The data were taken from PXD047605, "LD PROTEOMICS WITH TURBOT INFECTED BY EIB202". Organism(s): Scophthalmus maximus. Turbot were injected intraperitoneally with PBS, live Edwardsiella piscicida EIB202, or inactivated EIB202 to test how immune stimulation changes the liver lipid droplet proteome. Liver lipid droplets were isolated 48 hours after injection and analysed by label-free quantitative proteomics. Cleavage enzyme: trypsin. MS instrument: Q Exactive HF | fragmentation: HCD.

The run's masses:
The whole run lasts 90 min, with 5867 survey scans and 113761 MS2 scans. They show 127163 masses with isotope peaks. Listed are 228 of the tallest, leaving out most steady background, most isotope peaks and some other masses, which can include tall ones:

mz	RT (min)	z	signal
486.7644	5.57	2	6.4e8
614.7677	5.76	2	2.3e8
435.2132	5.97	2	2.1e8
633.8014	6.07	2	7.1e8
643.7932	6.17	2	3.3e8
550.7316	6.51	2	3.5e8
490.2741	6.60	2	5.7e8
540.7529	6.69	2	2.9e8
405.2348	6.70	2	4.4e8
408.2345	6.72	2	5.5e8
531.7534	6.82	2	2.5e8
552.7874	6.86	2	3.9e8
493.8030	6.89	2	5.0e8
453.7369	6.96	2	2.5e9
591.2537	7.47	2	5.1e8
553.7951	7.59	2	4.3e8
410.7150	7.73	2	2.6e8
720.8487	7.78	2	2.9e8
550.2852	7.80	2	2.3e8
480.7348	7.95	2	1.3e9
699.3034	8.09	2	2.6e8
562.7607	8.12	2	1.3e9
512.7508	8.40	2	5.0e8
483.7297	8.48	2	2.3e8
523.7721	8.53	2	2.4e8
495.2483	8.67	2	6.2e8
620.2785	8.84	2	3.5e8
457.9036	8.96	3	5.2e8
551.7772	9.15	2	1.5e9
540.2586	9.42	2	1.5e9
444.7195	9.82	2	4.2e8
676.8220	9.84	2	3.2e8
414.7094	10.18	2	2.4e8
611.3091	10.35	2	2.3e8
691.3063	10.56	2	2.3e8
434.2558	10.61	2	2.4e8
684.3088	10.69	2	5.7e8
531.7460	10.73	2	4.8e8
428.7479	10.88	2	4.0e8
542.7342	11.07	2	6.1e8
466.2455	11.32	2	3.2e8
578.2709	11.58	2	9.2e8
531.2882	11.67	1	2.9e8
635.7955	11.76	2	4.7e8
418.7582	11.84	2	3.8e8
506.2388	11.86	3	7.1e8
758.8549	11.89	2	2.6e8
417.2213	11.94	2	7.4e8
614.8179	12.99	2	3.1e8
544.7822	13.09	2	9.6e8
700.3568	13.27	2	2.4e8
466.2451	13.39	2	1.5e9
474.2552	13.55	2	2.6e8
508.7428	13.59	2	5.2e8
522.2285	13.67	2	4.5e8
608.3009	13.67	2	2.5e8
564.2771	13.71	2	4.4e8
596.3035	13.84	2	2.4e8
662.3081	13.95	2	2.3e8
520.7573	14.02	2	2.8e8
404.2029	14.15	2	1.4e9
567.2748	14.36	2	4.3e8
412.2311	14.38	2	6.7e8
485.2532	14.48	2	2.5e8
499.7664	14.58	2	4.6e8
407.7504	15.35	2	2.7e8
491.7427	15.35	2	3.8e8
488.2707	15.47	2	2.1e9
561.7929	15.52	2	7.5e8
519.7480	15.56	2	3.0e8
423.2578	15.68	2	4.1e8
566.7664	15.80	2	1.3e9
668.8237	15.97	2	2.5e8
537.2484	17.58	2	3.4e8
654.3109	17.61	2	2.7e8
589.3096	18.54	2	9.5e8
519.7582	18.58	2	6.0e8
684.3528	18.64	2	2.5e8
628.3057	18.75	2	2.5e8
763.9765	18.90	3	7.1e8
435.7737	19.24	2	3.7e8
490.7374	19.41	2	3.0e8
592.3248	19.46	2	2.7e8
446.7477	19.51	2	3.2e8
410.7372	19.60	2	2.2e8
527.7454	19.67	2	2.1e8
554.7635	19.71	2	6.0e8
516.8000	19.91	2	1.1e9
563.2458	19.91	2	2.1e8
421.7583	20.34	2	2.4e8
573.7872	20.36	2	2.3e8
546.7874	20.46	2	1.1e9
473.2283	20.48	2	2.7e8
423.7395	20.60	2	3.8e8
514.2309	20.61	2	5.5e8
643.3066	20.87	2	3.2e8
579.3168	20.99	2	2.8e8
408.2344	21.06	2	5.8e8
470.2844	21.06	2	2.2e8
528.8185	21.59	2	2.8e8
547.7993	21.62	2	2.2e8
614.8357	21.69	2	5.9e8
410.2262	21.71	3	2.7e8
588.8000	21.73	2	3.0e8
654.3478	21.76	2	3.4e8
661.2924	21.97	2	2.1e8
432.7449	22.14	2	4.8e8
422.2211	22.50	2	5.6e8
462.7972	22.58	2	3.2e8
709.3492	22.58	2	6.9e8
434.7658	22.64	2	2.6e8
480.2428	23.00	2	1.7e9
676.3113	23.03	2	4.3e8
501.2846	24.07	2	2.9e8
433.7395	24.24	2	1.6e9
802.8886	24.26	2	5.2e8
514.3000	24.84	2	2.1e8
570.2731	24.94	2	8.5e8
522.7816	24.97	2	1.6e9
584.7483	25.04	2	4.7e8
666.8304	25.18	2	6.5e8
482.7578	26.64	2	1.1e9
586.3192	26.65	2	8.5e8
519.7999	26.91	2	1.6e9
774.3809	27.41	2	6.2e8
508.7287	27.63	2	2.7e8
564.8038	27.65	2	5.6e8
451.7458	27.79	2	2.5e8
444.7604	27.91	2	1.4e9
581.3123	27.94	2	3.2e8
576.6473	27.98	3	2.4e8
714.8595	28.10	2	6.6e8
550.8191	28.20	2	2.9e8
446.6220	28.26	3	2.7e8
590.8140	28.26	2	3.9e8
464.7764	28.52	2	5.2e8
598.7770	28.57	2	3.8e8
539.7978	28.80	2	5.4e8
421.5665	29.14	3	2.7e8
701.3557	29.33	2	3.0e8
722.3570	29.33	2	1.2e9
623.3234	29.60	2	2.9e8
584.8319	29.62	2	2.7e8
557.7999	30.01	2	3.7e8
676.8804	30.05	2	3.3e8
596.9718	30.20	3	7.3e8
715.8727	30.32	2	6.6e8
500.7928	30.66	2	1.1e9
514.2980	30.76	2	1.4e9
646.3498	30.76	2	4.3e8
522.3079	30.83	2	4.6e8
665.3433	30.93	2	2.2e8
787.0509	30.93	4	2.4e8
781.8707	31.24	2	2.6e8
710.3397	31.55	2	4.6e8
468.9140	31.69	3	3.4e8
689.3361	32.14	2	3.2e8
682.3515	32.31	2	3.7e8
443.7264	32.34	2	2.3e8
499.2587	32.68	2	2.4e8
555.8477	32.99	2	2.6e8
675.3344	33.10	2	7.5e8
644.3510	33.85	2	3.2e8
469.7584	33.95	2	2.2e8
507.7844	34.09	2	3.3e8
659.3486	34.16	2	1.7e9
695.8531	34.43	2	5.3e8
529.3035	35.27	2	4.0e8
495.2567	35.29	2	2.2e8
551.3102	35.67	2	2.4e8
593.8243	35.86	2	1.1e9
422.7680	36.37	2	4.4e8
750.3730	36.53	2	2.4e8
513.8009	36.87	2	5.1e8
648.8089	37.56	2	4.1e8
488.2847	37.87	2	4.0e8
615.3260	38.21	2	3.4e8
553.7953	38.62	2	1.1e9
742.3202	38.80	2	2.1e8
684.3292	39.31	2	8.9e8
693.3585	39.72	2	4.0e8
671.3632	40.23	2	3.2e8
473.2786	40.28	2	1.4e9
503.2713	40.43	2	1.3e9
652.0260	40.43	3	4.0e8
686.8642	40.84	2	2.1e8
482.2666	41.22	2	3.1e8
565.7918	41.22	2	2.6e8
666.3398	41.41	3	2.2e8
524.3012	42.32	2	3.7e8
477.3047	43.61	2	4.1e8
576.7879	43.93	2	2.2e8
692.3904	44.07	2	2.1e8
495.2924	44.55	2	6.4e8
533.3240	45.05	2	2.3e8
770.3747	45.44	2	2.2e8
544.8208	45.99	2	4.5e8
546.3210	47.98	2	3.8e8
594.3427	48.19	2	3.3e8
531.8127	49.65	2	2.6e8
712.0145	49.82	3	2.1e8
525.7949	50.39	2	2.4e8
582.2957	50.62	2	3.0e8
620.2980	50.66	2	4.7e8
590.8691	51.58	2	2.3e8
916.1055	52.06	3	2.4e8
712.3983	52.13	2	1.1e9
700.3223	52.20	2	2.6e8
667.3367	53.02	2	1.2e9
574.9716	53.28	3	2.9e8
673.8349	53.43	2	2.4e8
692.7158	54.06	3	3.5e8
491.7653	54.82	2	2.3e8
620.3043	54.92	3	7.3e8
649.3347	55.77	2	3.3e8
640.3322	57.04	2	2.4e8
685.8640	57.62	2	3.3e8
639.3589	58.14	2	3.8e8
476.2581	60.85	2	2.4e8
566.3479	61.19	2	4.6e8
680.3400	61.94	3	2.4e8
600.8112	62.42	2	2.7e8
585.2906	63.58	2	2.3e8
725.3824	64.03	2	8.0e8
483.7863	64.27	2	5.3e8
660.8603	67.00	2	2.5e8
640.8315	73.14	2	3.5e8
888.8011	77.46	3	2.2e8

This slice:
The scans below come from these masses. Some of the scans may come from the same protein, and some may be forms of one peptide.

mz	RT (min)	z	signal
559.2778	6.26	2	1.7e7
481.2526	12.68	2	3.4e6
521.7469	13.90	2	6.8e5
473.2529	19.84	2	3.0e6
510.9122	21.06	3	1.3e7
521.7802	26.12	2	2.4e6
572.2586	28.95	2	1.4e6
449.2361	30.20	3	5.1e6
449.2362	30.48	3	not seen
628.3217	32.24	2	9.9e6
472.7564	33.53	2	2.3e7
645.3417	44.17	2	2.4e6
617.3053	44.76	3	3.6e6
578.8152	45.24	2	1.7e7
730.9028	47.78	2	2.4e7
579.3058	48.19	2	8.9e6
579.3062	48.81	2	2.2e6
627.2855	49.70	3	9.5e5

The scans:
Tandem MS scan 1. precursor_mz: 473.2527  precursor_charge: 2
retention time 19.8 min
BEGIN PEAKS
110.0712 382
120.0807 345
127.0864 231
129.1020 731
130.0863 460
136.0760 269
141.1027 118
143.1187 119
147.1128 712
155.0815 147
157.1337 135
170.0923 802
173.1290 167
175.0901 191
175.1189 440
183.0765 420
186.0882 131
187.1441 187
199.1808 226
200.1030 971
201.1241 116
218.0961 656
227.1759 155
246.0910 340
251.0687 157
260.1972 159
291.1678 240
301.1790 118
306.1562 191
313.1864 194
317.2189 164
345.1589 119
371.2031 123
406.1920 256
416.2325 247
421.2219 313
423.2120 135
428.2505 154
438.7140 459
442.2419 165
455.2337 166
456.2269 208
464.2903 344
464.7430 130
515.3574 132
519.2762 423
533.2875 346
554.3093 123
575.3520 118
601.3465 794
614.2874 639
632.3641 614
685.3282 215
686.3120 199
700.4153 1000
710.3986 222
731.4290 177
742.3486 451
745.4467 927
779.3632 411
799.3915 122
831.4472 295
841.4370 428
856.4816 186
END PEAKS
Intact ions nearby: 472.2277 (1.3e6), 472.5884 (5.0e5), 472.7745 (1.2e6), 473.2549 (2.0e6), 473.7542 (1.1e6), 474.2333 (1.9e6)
Leading candidate: NMVHFGIK - very high, 99%
From: Putative retinol dehydrogenase 7-like (rdh1, A0A2U9CBD8)
Interpreted peaks:
110.0712: H immonium
120.0807: F immonium
129.1020: y1-H2O
130.0863: y1-NH3
147.1128: y1
218.0961: a2
246.0910: b2
260.1972: y2
301.1790: y5++
317.2189: y3
345.1589: b3
416.2325: y7++
464.2903: y4
464.7430: precursor-NH3++
601.3465: y5
686.3120: b6
700.4153: y6
799.3915: b7
831.4472: y7

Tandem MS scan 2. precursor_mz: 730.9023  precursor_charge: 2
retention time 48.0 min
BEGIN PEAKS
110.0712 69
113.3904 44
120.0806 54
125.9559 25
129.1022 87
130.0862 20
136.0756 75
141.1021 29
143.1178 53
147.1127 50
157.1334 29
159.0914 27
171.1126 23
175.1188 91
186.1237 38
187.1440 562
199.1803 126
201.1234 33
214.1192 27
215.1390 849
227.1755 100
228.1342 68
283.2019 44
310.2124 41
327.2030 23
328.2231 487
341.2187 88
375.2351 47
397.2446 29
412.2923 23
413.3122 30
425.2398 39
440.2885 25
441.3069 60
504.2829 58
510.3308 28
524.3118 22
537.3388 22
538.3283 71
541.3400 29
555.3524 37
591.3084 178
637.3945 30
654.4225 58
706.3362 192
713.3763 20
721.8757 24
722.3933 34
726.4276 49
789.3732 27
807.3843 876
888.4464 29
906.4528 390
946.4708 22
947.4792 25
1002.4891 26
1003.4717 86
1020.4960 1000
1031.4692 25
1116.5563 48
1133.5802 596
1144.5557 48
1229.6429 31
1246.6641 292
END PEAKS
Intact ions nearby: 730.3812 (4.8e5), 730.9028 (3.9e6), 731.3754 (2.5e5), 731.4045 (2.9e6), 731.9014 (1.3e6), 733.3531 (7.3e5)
Leading candidate: TLLLNVTDSESIR - very high, 99%
From: Putative retinol dehydrogenase 7-like (rdh1, A0A2U9CBD8)
Interpreted peaks:
175.1188: y1
186.1237: internal NV-CO
187.1440: a2
199.1803: internal LL-CO
201.1234: internal VT
214.1192: internal NV
215.1390: b2
227.1755: internal LL
228.1342: internal LN
310.2124: b3-H2O
327.2030: internal LNV
328.2231: b3
341.2187: internal LLN
375.2351: y3
413.3122: a4
440.2885: internal LLNV
441.3069: b4
504.2829: y4
537.3388: b5-H2O
538.3283: b5-NH3
555.3524: b5
591.3084: y5
637.3945: b6-NH3
654.4225: b6
706.3362: y6
722.3933: precursor-NH3++
789.3732: y7-H2O
807.3843: y7
888.4464: y8-H2O
906.4528: y8
1002.4891: y9-H2O
1003.4717: y9-NH3
1020.4960: y9
1116.5563: y10-NH3
1133.5802: y10
1229.6429: y11-NH3
1246.6641: y11

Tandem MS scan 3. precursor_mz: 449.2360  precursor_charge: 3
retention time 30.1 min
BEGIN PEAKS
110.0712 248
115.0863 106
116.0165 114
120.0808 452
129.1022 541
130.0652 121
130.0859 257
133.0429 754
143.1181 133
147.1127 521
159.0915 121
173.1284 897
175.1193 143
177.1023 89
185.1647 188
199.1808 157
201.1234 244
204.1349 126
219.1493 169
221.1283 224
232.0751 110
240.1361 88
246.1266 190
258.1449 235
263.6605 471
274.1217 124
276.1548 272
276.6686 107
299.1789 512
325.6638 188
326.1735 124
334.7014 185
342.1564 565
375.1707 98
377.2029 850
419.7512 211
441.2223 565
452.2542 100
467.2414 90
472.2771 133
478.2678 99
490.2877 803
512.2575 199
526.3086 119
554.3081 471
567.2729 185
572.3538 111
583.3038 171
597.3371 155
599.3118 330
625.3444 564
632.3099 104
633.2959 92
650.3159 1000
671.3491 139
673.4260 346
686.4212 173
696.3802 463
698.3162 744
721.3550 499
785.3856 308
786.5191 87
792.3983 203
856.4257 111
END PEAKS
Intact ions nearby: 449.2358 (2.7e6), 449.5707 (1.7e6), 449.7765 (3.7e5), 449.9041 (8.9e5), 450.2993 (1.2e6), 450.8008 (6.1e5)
Leading candidate: GFHVIAAC[+57.0215]LTEK - very high, 99%
From: Putative retinol dehydrogenase 7-like (rdh1, A0A2U9CBD8)
Interpreted peaks:
110.0712: H immonium
120.0808: F immonium
129.1022: y1-H2O
130.0859: y1-NH3
133.0429: C(cam) immonium
147.1127: y1
177.1023: a2
232.0751: internal AC[+57.0215]
246.1266: internal C[+57.0215]L-CO
258.1449: y2-H2O
274.1217: internal C[+57.0215]L
276.1548: y2
325.6638: y5++
342.1564: b3
375.1707: internal C[+57.0215]LT
377.2029: y3
441.2223: b4
472.2771: y4-H2O
490.2877: y4
554.3081: b5
625.3444: b6
632.3099: y5-H2O
633.2959: y5-NH3
650.3159: y5
696.3802: b7
721.3550: y6
792.3983: y7

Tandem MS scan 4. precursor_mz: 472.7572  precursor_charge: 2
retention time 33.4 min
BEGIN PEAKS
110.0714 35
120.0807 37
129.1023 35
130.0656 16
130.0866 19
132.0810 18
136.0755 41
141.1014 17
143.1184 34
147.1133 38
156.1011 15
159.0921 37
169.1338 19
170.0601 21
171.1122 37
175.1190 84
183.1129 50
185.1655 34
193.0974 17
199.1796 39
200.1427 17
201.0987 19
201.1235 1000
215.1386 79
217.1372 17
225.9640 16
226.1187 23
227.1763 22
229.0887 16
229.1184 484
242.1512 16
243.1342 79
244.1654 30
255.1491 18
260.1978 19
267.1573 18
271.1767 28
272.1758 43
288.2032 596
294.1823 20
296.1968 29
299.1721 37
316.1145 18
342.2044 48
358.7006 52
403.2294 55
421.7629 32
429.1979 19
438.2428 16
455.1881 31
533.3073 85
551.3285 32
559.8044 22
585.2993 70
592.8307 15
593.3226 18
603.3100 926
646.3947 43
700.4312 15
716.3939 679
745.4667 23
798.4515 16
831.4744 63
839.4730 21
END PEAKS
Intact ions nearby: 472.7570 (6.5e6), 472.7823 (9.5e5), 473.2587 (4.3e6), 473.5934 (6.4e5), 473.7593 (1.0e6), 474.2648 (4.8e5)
Leading candidate: DLIEADLR - moderate, 70%
From: Putative retinol dehydrogenase 7-like (rdh1, A0A2U9CBD8), if the peptide is right
Interpreted peaks:
175.1190: y1
199.1796: internal LI-CO
201.1235: a2
215.1386: internal IE-CO
227.1763: internal LI
229.1184: b2
243.1342: internal IE
271.1767: y2-NH3
288.2032: y2
316.1145: internal EAD
342.2044: b3
358.7006: y6++
403.2294: y3
429.1979: internal IEAD
585.2993: y5-H2O
603.3100: y5
716.3939: y6

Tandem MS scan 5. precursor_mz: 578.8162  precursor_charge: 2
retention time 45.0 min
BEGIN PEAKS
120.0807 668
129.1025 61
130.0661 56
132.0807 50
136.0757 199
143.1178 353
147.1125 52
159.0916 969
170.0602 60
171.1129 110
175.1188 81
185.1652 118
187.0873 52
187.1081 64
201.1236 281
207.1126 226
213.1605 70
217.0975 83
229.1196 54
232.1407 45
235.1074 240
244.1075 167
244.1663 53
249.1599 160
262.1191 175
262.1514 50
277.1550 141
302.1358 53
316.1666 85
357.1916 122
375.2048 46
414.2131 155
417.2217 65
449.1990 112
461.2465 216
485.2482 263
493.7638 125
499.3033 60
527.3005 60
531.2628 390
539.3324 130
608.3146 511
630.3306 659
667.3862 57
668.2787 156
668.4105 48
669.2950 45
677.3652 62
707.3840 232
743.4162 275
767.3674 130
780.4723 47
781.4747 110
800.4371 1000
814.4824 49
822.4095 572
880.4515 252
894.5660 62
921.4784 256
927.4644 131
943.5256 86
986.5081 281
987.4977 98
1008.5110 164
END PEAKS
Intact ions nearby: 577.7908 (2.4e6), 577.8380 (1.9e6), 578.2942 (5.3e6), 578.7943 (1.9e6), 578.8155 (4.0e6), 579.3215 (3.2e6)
Leading candidate: GLWGLVNNAGR - moderate, 80%; else GLWGIVNNAGR - very low, 20%
The sequence fits with Ile and with Leu.
From: Putative retinol dehydrogenase 7-like (rdh1, A0A2U9CBD8)
Interpreted peaks, taking the likeliest candidate:
143.1178: a2
159.0916: W immonium
171.1129: b2
175.1188: y1
185.1652: internal LV-CO
213.1605: internal LV
232.1407: y2
244.1075: internal WG
357.1916: b3
414.2131: b4
417.2217: y4
485.2482: y9-NH3++
493.7638: y9++
499.3033: a5
527.3005: b5
531.2628: y5
630.3306: y6
743.4162: y7
800.4371: y8
986.5081: y9
Probable co-eluting peptide: FSVDVFGQTR [z=2] - b2 235.1074, y4 461.2465, y5 608.3146, y6 707.3840, y7 822.4095, y8 921.4784, y9 1008.5110

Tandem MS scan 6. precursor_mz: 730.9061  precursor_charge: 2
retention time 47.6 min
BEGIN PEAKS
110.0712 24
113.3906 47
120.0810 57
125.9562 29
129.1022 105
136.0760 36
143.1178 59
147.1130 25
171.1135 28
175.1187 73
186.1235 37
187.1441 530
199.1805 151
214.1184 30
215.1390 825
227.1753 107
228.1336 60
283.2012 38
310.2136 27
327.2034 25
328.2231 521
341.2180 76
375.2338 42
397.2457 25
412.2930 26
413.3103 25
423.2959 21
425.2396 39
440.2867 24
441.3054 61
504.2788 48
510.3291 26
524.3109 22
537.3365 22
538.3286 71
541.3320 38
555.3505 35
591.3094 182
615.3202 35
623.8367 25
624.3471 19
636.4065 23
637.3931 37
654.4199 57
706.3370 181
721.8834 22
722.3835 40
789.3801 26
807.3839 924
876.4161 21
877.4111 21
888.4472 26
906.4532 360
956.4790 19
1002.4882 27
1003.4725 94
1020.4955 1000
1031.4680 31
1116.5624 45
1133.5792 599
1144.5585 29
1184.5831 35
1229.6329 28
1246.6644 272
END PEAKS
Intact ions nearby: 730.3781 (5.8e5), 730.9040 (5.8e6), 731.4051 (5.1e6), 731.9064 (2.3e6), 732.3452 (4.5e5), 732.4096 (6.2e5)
Same precursor as scan 2 and at about the same time. Shared peaks include scan 2's y4, y5, y6, y7, y8, y9, y10 and y11.
Leading candidate: TLLLNVTDSESIR - high, 90%
From: Putative retinol dehydrogenase 7-like (rdh1, A0A2U9CBD8)
Interpreted peaks:
175.1187: y1
186.1235: internal NV-CO
187.1441: a2
199.1805: internal LL-CO
214.1184: internal NV
215.1390: b2
227.1753: internal LL
228.1336: internal LN
310.2136: b3-H2O
327.2034: internal LNV
328.2231: b3
341.2180: internal LLN
375.2338: y3
413.3103: a4
423.2959: b4-H2O
440.2867: internal LLNV
441.3054: b4
504.2788: y4
537.3365: b5-H2O
538.3286: b5-NH3
555.3505: b5
591.3094: y5
615.3202: y11-NH3++
623.8367: y11++
636.4065: b6-H2O
637.3931: b6-NH3
654.4199: b6
706.3370: y6
722.3835: precursor-NH3++
789.3801: y7-H2O
807.3839: y7
888.4472: y8-H2O
906.4532: y8
1002.4882: y9-H2O
1003.4725: y9-NH3
1020.4955: y9
1116.5624: y10-NH3
1133.5792: y10
1229.6329: y11-NH3
1246.6644: y11

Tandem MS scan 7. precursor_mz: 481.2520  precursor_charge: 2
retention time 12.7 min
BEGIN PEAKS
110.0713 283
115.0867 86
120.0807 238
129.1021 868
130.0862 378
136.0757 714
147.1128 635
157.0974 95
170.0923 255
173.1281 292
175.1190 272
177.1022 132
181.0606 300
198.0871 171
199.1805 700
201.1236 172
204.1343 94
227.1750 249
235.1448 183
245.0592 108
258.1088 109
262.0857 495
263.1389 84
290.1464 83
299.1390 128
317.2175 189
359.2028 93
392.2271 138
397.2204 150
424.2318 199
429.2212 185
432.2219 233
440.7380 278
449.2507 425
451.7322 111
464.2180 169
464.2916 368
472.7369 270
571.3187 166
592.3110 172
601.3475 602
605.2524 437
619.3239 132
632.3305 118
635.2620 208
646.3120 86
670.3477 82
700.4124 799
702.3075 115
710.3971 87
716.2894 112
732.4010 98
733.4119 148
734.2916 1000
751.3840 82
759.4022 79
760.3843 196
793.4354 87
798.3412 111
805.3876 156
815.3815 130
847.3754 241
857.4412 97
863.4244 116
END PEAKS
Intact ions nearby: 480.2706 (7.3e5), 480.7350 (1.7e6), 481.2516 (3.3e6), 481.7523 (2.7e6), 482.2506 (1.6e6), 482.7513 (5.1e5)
Compared with scan 1, the neutral mass is about 16.00 Da heavier. The peaks in common include that scan's y1, y3, y4, y5 and y6. Moved by the same mass, divided by the ion's charge: scan 1's b2 to 262.0857, b6 to 702.3075, b7 to 815.3815, y7++ to 424.2318.
Leading candidate: NM[+15.9949]VHFGIK - very high, 99%
From: Putative retinol dehydrogenase 7-like (rdh1, A0A2U9CBD8)
Interpreted peaks:
110.0713: H immonium
120.0807: F immonium
129.1021: y1-H2O
130.0862: y1-NH3
147.1128: y1
198.0871: b2-CH4SO
245.0592: b2-NH3
262.0857: b2
317.2175: y3
392.2271: y7-CH4SO++
424.2318: y7++
449.2507: precursor-CH4SO++
464.2916: y4
472.7369: precursor-NH3++
601.3475: y5
700.4124: y6
702.3075: b6
751.3840: b7-CH4SO
815.3815: b7

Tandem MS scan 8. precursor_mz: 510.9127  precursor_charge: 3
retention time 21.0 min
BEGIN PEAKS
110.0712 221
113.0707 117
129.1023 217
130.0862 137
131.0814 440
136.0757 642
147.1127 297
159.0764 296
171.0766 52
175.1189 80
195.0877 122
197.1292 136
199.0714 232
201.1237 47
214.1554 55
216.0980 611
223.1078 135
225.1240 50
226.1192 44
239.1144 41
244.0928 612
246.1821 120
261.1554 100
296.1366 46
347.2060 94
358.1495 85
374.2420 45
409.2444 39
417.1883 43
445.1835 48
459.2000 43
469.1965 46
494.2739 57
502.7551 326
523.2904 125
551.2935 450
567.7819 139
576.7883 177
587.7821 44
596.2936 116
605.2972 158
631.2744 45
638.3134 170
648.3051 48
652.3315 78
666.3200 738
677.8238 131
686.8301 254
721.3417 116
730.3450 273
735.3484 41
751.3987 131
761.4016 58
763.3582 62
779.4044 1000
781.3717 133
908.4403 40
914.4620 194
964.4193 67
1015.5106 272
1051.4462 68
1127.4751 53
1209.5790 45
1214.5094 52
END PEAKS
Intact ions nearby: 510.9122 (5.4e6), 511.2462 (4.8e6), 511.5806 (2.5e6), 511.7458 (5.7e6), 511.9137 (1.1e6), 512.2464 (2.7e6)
Leading candidate: ASYGHTYIDNYVK - very high, 99%
From: Putative retinol dehydrogenase 7-like (rdh1, A0A2U9CBD8)
Interpreted peaks:
110.0712: H immonium
129.1023: y1-H2O
130.0862: y1-NH3
131.0814: a2
136.0757: Y immonium
147.1127: y1
159.0764: b2
195.0877: internal GH
239.1144: internal HT
246.1821: y2
296.1366: internal GHT
358.1495: internal YGH
409.2444: y3
445.1835: internal SYGH
459.2000: internal YGHT
523.2904: y4
567.7819: y9-H2O++
576.7883: y9++
596.2936: y10-H2O++
605.2972: y10++
638.3134: y5
677.8238: y11-H2O++
686.8301: y11++
721.3417: y12-H2O++
730.3450: y12++
751.3987: y6
914.4620: y7
1015.5106: y8
1209.5790: y10

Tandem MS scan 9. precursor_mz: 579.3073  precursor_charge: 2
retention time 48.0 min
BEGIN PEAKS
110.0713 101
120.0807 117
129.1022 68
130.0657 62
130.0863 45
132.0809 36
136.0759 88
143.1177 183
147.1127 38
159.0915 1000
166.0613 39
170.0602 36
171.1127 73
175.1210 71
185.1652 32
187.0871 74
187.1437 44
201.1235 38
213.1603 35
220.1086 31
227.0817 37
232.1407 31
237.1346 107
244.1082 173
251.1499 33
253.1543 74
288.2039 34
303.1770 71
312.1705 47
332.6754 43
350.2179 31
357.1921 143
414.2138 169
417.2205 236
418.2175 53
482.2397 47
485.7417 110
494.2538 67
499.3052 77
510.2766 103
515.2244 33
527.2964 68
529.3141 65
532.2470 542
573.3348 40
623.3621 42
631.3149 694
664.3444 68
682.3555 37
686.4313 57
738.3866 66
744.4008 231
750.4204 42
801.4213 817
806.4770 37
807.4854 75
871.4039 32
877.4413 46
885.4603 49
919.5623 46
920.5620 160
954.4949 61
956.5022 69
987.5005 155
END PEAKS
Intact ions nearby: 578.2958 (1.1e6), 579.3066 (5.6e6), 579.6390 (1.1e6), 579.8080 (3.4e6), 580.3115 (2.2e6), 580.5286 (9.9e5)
Leading candidate: GLWGLVN[+0.9840]NAGR - high, 95%
From: Putative retinol dehydrogenase 7-like (rdh1, A0A2U9CBD8)
Interpreted peaks:
143.1177: a2
159.0915: W immonium
171.1127: b2
175.1210: y1
185.1652: internal LV-CO
213.1603: internal LV
232.1407: y2
244.1082: internal WG
303.1770: y3
357.1921: b3
414.2138: b4
417.2205: y4
485.7417: y9-NH3++
494.2538: y9++
499.3052: a5
515.2244: y5-NH3
527.2964: b5
532.2470: y5
631.3149: y6
744.4008: y7
801.4213: y8
987.5005: y9

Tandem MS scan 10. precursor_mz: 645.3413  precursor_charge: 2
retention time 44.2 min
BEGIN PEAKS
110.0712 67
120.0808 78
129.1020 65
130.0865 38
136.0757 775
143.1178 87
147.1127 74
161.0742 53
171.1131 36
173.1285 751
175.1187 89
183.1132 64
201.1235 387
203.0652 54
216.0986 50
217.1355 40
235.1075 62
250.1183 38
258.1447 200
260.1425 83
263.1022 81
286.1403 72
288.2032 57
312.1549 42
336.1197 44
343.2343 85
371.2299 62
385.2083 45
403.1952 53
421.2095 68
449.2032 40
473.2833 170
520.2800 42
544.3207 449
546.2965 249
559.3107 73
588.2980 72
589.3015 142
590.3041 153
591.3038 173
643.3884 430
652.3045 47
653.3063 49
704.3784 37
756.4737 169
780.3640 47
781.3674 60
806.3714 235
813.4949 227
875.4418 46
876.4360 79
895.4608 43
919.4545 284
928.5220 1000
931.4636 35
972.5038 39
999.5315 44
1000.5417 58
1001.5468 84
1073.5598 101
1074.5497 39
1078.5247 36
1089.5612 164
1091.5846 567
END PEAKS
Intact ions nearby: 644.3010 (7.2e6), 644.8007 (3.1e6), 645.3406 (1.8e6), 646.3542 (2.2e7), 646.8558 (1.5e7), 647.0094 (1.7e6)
Leading candidate: SLGILC[+57.0215]SPDLSK - very high, 99%
From: Putative retinol dehydrogenase 7-like (rdh1, A0A2U9CBD8)
Interpreted peaks:
129.1020: y1-H2O
130.0865: y1-NH3
147.1127: y1
173.1285: a2
183.1132: b2-H2O
201.1235: b2
258.1447: b3
343.2343: a4
371.2299: b4
559.3107: y5
806.3714: y7
919.4545: y8
1089.5612: y10

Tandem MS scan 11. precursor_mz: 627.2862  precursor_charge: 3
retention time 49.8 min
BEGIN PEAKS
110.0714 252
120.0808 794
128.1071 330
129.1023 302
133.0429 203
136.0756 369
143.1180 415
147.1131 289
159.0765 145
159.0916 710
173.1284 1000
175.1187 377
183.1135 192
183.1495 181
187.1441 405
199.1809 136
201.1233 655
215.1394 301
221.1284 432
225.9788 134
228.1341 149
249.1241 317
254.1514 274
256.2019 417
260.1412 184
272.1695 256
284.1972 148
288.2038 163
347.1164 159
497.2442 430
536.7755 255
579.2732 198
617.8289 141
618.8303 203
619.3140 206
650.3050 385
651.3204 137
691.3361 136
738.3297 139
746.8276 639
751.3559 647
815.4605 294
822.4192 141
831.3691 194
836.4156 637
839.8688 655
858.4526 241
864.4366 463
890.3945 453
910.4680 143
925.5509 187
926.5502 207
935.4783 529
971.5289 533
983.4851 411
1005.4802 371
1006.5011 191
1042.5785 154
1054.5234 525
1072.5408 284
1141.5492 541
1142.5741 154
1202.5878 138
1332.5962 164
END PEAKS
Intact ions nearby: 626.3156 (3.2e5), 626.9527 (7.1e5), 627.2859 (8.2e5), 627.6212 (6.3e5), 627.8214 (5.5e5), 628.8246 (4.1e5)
Leading candidate: VTWC[+57.0215]MEHALTAC[+57.0215]FPR via the M+1 peak - very high, 99%
From: Putative retinol dehydrogenase 7-like (rdh1, A0A2U9CBD8)
Interpreted peaks:
110.0714: H immonium
120.0808: F immonium
133.0429: C(cam) immonium
159.0916: W immonium
173.1284: a2
175.1187: y1
183.1135: b2-H2O
187.1441: internal LT-CO
201.1233: b2
215.1394: internal LT
272.1695: y2
347.1164: internal WC[+57.0215]
536.7755: y9++
579.2732: y4
650.3050: y5
738.3297: y12-NH3++
746.8276: y12++
751.3559: y6
831.3691: y13-NH3++
839.8688: y13++
864.4366: y7
890.3945: y14++
935.4783: y8
1054.5234: y9-H2O
1072.5408: y9
1332.5962: y11

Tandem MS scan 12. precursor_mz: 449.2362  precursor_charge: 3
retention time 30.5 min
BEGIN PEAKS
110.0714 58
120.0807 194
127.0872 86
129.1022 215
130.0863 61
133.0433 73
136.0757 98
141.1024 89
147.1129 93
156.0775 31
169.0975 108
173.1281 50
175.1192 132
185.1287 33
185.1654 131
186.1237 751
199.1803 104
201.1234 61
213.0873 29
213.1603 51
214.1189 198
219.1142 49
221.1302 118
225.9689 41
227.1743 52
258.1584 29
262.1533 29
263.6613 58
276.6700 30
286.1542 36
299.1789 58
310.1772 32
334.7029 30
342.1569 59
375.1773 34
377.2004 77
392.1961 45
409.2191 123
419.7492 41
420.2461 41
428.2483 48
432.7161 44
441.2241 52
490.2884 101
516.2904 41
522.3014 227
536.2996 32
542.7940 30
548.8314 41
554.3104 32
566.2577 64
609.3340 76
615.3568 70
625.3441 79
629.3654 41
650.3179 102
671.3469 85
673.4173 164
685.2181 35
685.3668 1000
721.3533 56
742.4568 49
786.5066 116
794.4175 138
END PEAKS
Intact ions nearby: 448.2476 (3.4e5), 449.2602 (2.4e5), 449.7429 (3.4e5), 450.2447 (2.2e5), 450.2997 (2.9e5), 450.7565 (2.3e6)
The same precursor as scan 3 and at about the same time. Recurring here: that scan's b4, b5, b6, y1, y3, y4, y5 and y6.
Leading candidate: GFHVIAAC[+57.0215]LTEK - very high, 99%
From: Putative retinol dehydrogenase 7-like (rdh1, A0A2U9CBD8)
Interpreted peaks:
110.0714: H immonium
120.0807: F immonium
129.1022: y1-H2O
130.0863: y1-NH3
133.0433: C(cam) immonium
147.1129: y1
342.1569: b3
377.2004: y3
441.2241: b4
490.2884: y4
536.2996: b5-H2O
554.3104: b5
625.3441: b6
650.3179: y5
721.3533: y6

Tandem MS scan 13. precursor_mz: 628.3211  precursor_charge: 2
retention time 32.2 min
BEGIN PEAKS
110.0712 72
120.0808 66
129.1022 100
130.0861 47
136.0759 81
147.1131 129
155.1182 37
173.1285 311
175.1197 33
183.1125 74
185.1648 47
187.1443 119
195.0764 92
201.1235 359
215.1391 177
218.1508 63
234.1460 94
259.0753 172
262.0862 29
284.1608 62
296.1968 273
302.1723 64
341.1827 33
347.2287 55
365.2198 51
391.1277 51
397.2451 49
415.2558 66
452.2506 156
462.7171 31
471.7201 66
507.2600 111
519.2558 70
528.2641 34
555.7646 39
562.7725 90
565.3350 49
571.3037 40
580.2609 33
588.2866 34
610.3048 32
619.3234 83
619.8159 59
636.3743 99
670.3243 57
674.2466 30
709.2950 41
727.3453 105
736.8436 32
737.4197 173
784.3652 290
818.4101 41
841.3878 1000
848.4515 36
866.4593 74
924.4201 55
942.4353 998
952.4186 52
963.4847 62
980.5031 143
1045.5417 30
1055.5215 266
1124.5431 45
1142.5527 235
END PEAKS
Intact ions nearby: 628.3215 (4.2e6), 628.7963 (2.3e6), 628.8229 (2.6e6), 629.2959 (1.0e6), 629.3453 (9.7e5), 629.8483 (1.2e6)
Leading candidate: LSLTGGGYC[+57.0215]LSK - very high, 99%
From: Putative retinol dehydrogenase 7-like (rdh1, A0A2U9CBD8)
Interpreted peaks:
129.1022: y1-H2O
130.0861: y1-NH3
136.0759: Y immonium
147.1131: y1
173.1285: a2
183.1125: b2-H2O
187.1443: internal LT-CO
201.1235: b2
215.1391: internal LT
234.1460: y2
284.1608: internal SLT-H2O
296.1968: b3-H2O
302.1723: internal SLT
347.2287: y3
397.2451: b4-H2O
415.2558: b4
462.7171: y9-H2O++
471.7201: y9++
507.2600: y4
519.2558: y10-H2O++
528.2641: y10++
562.7725: y11-H2O++
670.3243: y5
727.3453: y6
784.3652: y7
841.3878: y8
924.4201: y9-H2O
942.4353: y9
1055.5215: y10
1124.5431: y11-H2O
1142.5527: y11

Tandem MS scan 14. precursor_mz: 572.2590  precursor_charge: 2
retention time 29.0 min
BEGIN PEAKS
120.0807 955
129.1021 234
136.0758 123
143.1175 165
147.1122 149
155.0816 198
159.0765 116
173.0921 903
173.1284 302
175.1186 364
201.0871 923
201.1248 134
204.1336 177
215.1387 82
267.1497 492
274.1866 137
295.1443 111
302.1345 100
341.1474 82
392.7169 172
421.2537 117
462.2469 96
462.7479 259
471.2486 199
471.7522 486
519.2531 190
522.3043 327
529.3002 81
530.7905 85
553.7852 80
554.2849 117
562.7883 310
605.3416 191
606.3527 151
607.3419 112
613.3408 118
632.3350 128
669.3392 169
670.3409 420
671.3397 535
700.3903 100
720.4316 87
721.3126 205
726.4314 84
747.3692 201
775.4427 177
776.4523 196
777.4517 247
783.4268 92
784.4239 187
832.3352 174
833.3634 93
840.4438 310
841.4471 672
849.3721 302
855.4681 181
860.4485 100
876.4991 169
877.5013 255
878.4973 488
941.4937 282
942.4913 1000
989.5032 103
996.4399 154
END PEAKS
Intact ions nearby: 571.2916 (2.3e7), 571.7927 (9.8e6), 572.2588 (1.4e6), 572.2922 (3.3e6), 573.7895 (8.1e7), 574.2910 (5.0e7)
Leading candidate: FFQDSWEGK - very high, 99%
From: V-rel avian reticuloendotheliosis viral oncogene homolog A (rela, A0A8D3AVW8)
Interpreted peaks:
120.0807: F immonium
129.1021: y1-H2O
147.1122: y1
204.1336: y2
267.1497: a2
295.1443: b2
519.2531: y4
721.3126: y6
849.3721: y7
996.4399: y8
Probable co-eluting peptide: AETGLM[+15.9949]TFVR [z=2] - y1 175.1186, b2 201.0871, y2 274.1866, b3 302.1345, y3 421.2537, y4 522.3043, y5 669.3392

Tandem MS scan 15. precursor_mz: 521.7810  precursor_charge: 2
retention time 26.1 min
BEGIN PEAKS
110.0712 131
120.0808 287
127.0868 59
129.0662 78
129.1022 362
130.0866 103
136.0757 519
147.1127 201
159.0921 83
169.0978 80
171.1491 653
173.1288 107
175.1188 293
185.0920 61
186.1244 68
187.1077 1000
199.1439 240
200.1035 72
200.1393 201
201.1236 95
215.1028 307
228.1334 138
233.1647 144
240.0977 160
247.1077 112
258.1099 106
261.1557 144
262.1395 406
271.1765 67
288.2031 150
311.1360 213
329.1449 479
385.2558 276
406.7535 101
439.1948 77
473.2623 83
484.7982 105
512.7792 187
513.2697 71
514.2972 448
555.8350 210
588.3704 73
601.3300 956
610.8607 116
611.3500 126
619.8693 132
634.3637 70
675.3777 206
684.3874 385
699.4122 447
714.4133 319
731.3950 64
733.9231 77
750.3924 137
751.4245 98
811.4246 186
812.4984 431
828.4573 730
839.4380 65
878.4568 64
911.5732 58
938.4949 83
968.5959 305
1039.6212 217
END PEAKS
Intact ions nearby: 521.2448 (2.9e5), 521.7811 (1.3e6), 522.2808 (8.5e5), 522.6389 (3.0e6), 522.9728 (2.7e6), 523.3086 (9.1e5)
Leading candidate: DVNLSEPIR - very high, 99%
From: V-rel avian reticuloendotheliosis viral oncogene homolog A (rela, A0A8D3AVW8)
Interpreted peaks:
173.1288: internal LS-CO
175.1188: y1
187.1077: a2
200.1393: internal NL-CO
201.1236: internal LS
215.1028: b2
228.1334: internal NL
271.1765: y2-NH3
288.2031: y2
311.1360: b3-H2O
329.1449: b3
385.2558: y3
512.7792: precursor-H2O++
513.2697: precursor-NH3++
514.2972: y4
601.3300: y5
714.4133: y6
811.4246: y7-NH3
828.4573: y7

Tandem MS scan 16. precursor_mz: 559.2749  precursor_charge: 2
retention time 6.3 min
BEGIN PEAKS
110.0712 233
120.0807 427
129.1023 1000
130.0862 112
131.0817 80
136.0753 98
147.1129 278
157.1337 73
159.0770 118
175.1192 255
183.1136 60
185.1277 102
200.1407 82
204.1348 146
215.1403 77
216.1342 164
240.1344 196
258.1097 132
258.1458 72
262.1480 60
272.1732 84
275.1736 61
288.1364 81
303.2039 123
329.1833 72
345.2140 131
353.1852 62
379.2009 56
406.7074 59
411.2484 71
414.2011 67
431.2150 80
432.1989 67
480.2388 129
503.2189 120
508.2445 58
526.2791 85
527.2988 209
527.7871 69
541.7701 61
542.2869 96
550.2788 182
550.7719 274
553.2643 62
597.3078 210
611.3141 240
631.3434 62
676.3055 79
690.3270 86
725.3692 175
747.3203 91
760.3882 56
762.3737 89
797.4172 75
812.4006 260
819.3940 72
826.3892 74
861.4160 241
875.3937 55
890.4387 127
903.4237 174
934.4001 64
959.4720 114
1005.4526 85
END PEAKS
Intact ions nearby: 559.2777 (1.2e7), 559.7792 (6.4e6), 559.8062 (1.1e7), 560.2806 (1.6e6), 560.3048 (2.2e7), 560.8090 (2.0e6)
Leading candidate: GTFSQADVHR - very high, 99%
From: V-rel avian reticuloendotheliosis viral oncogene homolog A (rela, A0A8D3AVW8)
Interpreted peaks:
110.0712: H immonium
120.0807: F immonium
131.0817: a2
159.0770: b2
175.1192: y1
288.1364: b3-H2O
406.7074: y7++
411.2484: y3
414.2011: internal QADV
480.2388: y8++
503.2189: b5-H2O
526.2791: y4
597.3078: y5
725.3692: y6
812.4006: y7
959.4720: y8

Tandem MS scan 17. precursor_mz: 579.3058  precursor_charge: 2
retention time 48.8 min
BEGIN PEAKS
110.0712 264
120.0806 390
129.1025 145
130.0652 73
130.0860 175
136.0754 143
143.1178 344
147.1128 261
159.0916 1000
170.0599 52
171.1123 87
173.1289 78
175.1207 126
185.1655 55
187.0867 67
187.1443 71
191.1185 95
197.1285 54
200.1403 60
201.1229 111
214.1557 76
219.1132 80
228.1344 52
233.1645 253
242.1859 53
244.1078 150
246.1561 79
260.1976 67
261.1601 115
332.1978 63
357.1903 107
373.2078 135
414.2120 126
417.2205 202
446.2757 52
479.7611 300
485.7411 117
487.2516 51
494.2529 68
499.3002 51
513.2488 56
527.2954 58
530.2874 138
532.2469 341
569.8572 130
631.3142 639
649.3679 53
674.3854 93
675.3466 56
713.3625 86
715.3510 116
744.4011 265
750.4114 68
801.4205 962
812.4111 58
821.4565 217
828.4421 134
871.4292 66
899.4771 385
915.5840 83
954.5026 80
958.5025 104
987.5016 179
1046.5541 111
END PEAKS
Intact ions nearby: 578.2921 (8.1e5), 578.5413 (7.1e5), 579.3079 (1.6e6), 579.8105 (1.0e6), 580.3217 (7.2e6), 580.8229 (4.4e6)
The same precursor as scan 9. The peaks in common include that scan's y1, y4, y5, y6, y7, y8, y9 and y9++.
Leading candidate: GLWGLVN[+0.9840]NAGR - high, 95%
From: Putative retinol dehydrogenase 7-like (rdh1, A0A2U9CBD8)
Interpreted peaks:
143.1178: a2
159.0916: W immonium
171.1123: b2
175.1207: y1
244.1078: internal WG
357.1903: b3
414.2120: b4
417.2205: y4
485.7411: y9-NH3++
494.2529: y9++
499.3002: a5
527.2954: b5
532.2469: y5
631.3142: y6
744.4011: y7
801.4205: y8
987.5016: y9

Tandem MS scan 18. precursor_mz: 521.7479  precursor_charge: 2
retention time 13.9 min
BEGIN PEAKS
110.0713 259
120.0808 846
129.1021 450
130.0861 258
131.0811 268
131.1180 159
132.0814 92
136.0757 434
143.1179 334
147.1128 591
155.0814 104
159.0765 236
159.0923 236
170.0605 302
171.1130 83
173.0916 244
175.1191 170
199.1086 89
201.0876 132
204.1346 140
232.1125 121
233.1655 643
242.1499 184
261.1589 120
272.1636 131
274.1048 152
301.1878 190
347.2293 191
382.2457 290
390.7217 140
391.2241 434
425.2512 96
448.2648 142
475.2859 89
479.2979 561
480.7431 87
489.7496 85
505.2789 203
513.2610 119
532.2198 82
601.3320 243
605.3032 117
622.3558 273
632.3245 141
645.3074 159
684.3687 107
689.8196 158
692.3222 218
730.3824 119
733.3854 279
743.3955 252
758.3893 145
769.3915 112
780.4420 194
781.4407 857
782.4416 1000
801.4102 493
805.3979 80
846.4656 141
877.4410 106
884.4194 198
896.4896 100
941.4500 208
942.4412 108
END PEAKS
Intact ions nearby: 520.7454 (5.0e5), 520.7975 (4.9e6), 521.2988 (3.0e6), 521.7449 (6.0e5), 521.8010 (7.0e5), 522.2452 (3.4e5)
Leading candidate: TGDM[+15.9949]FQSLK - very high, 99%
From: V-rel avian reticuloendotheliosis viral oncogene homolog A (rela, A0A8D3AVW8)
Interpreted peaks:
120.0808: F immonium
129.1021: y1-H2O
130.0861: y1-NH3
131.0811: a2
147.1128: y1
159.0765: b2
274.1048: b3
347.2293: y3
475.2859: y4
489.7496: precursor-CH4SO++
622.3558: y5
769.3915: y6
877.4410: y8-CH4SO
884.4194: y7
Probable co-eluting peptide: KDQC[+57.0215]ILISGESGAGK [z=3] - y2 204.1346, b4 532.2198, b5 645.3074, y8 692.3222, b6 758.3893

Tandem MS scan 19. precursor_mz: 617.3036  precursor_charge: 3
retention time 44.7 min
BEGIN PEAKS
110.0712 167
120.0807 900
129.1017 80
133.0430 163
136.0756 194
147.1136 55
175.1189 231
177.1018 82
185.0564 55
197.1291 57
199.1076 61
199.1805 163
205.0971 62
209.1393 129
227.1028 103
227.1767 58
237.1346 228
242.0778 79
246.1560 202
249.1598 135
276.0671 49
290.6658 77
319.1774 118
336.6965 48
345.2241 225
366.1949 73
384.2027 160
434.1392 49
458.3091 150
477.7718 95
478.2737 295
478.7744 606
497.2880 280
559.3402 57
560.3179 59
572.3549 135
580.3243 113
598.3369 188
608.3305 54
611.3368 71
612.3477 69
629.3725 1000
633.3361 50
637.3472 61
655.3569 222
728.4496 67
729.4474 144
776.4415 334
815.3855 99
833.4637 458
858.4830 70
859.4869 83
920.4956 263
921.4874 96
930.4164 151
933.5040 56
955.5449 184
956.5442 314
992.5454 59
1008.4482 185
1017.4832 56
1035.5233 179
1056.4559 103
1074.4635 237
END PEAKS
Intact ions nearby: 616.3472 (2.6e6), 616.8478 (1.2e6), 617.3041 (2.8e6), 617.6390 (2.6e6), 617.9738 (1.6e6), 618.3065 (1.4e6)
Leading candidate: HVFITGC[+57.0215]DSGFGNLVAR - very high, 99%
From: Putative retinol dehydrogenase 7-like (rdh1, A0A2U9CBD8)
Interpreted peaks:
110.0712: H immonium
120.0807: F immonium
133.0430: C(cam) immonium
175.1189: y1
177.1018: internal GF-CO
205.0971: internal GF
209.1393: a2
237.1346: b2
246.1560: y2
276.0671: internal C[+57.0215]D
290.6658: b5-H2O++
319.1774: b6-H2O++
345.2241: y3
366.1949: b3-H2O
384.2027: b3
458.3091: y4
497.2880: b4
572.3549: y5
580.3243: b5-H2O
598.3369: b5
612.3477: y6-NH3
629.3725: y6
637.3472: b6-H2O
655.3569: b6
776.4415: y7
815.3855: b7
833.4637: y8
920.4956: y9
930.4164: b8
1035.5233: y10
1056.4559: b10-H2O
1074.4635: b10

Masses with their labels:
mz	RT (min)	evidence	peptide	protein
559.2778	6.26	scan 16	GTFSQADVHR	rela
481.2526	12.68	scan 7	NM[+15.9949]VHFGIK	rdh1
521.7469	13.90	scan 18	TGDM[+15.9949]FQSLK	rela
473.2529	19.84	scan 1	NMVHFGIK	rdh1
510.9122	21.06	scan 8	ASYGHTYIDNYVK	rdh1
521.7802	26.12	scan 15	DVNLSEPIR	rela
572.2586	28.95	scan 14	FFQDSWEGK	rela
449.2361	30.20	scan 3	GFHVIAAC[+57.0215]LTEK	rdh1
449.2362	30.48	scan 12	GFHVIAAC[+57.0215]LTEK	rdh1
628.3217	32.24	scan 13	LSLTGGGYC[+57.0215]LSK	rdh1
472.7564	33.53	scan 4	DLIEADLR (uncertain)	rdh1, if the peptide is right
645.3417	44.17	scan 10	SLGILC[+57.0215]SPDLSK	rdh1
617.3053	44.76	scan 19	HVFITGC[+57.0215]DSGFGNLVAR	rdh1
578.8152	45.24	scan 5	GLWGLVNNAGR (I or L uncertain)	rdh1
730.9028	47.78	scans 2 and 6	TLLLNVTDSESIR	rdh1
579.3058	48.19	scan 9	GLWGLVN[+0.9840]NAGR	rdh1
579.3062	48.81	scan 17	GLWGLVN[+0.9840]NAGR	rdh1
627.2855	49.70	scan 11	VTWC[+57.0215]MEHALTAC[+57.0215]FPR via the M+1 peak	rdh1

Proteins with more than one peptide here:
- Scans 1, 2, 3, 5, 6, 7, 8, 9, 10, 11, 12, 13, 17 and 19: 9 peptides of Putative retinol dehydrogenase 7-like (rdh1, A0A2U9CBD8). These scans cover residues 50-66, 72-83, 98-110, 124-134, 188-199, 212-219, 255-267 and 272-298 of its 338 residues. Scan 4 may belong here too.
- Scans 14, 15, 16 and 18: 4 peptides of V-rel avian reticuloendotheliosis viral oncogene homolog A (rela, A0A8D3AVW8). These scans cover residues 229-247, 260-268 and 306-314 of its 630 residues.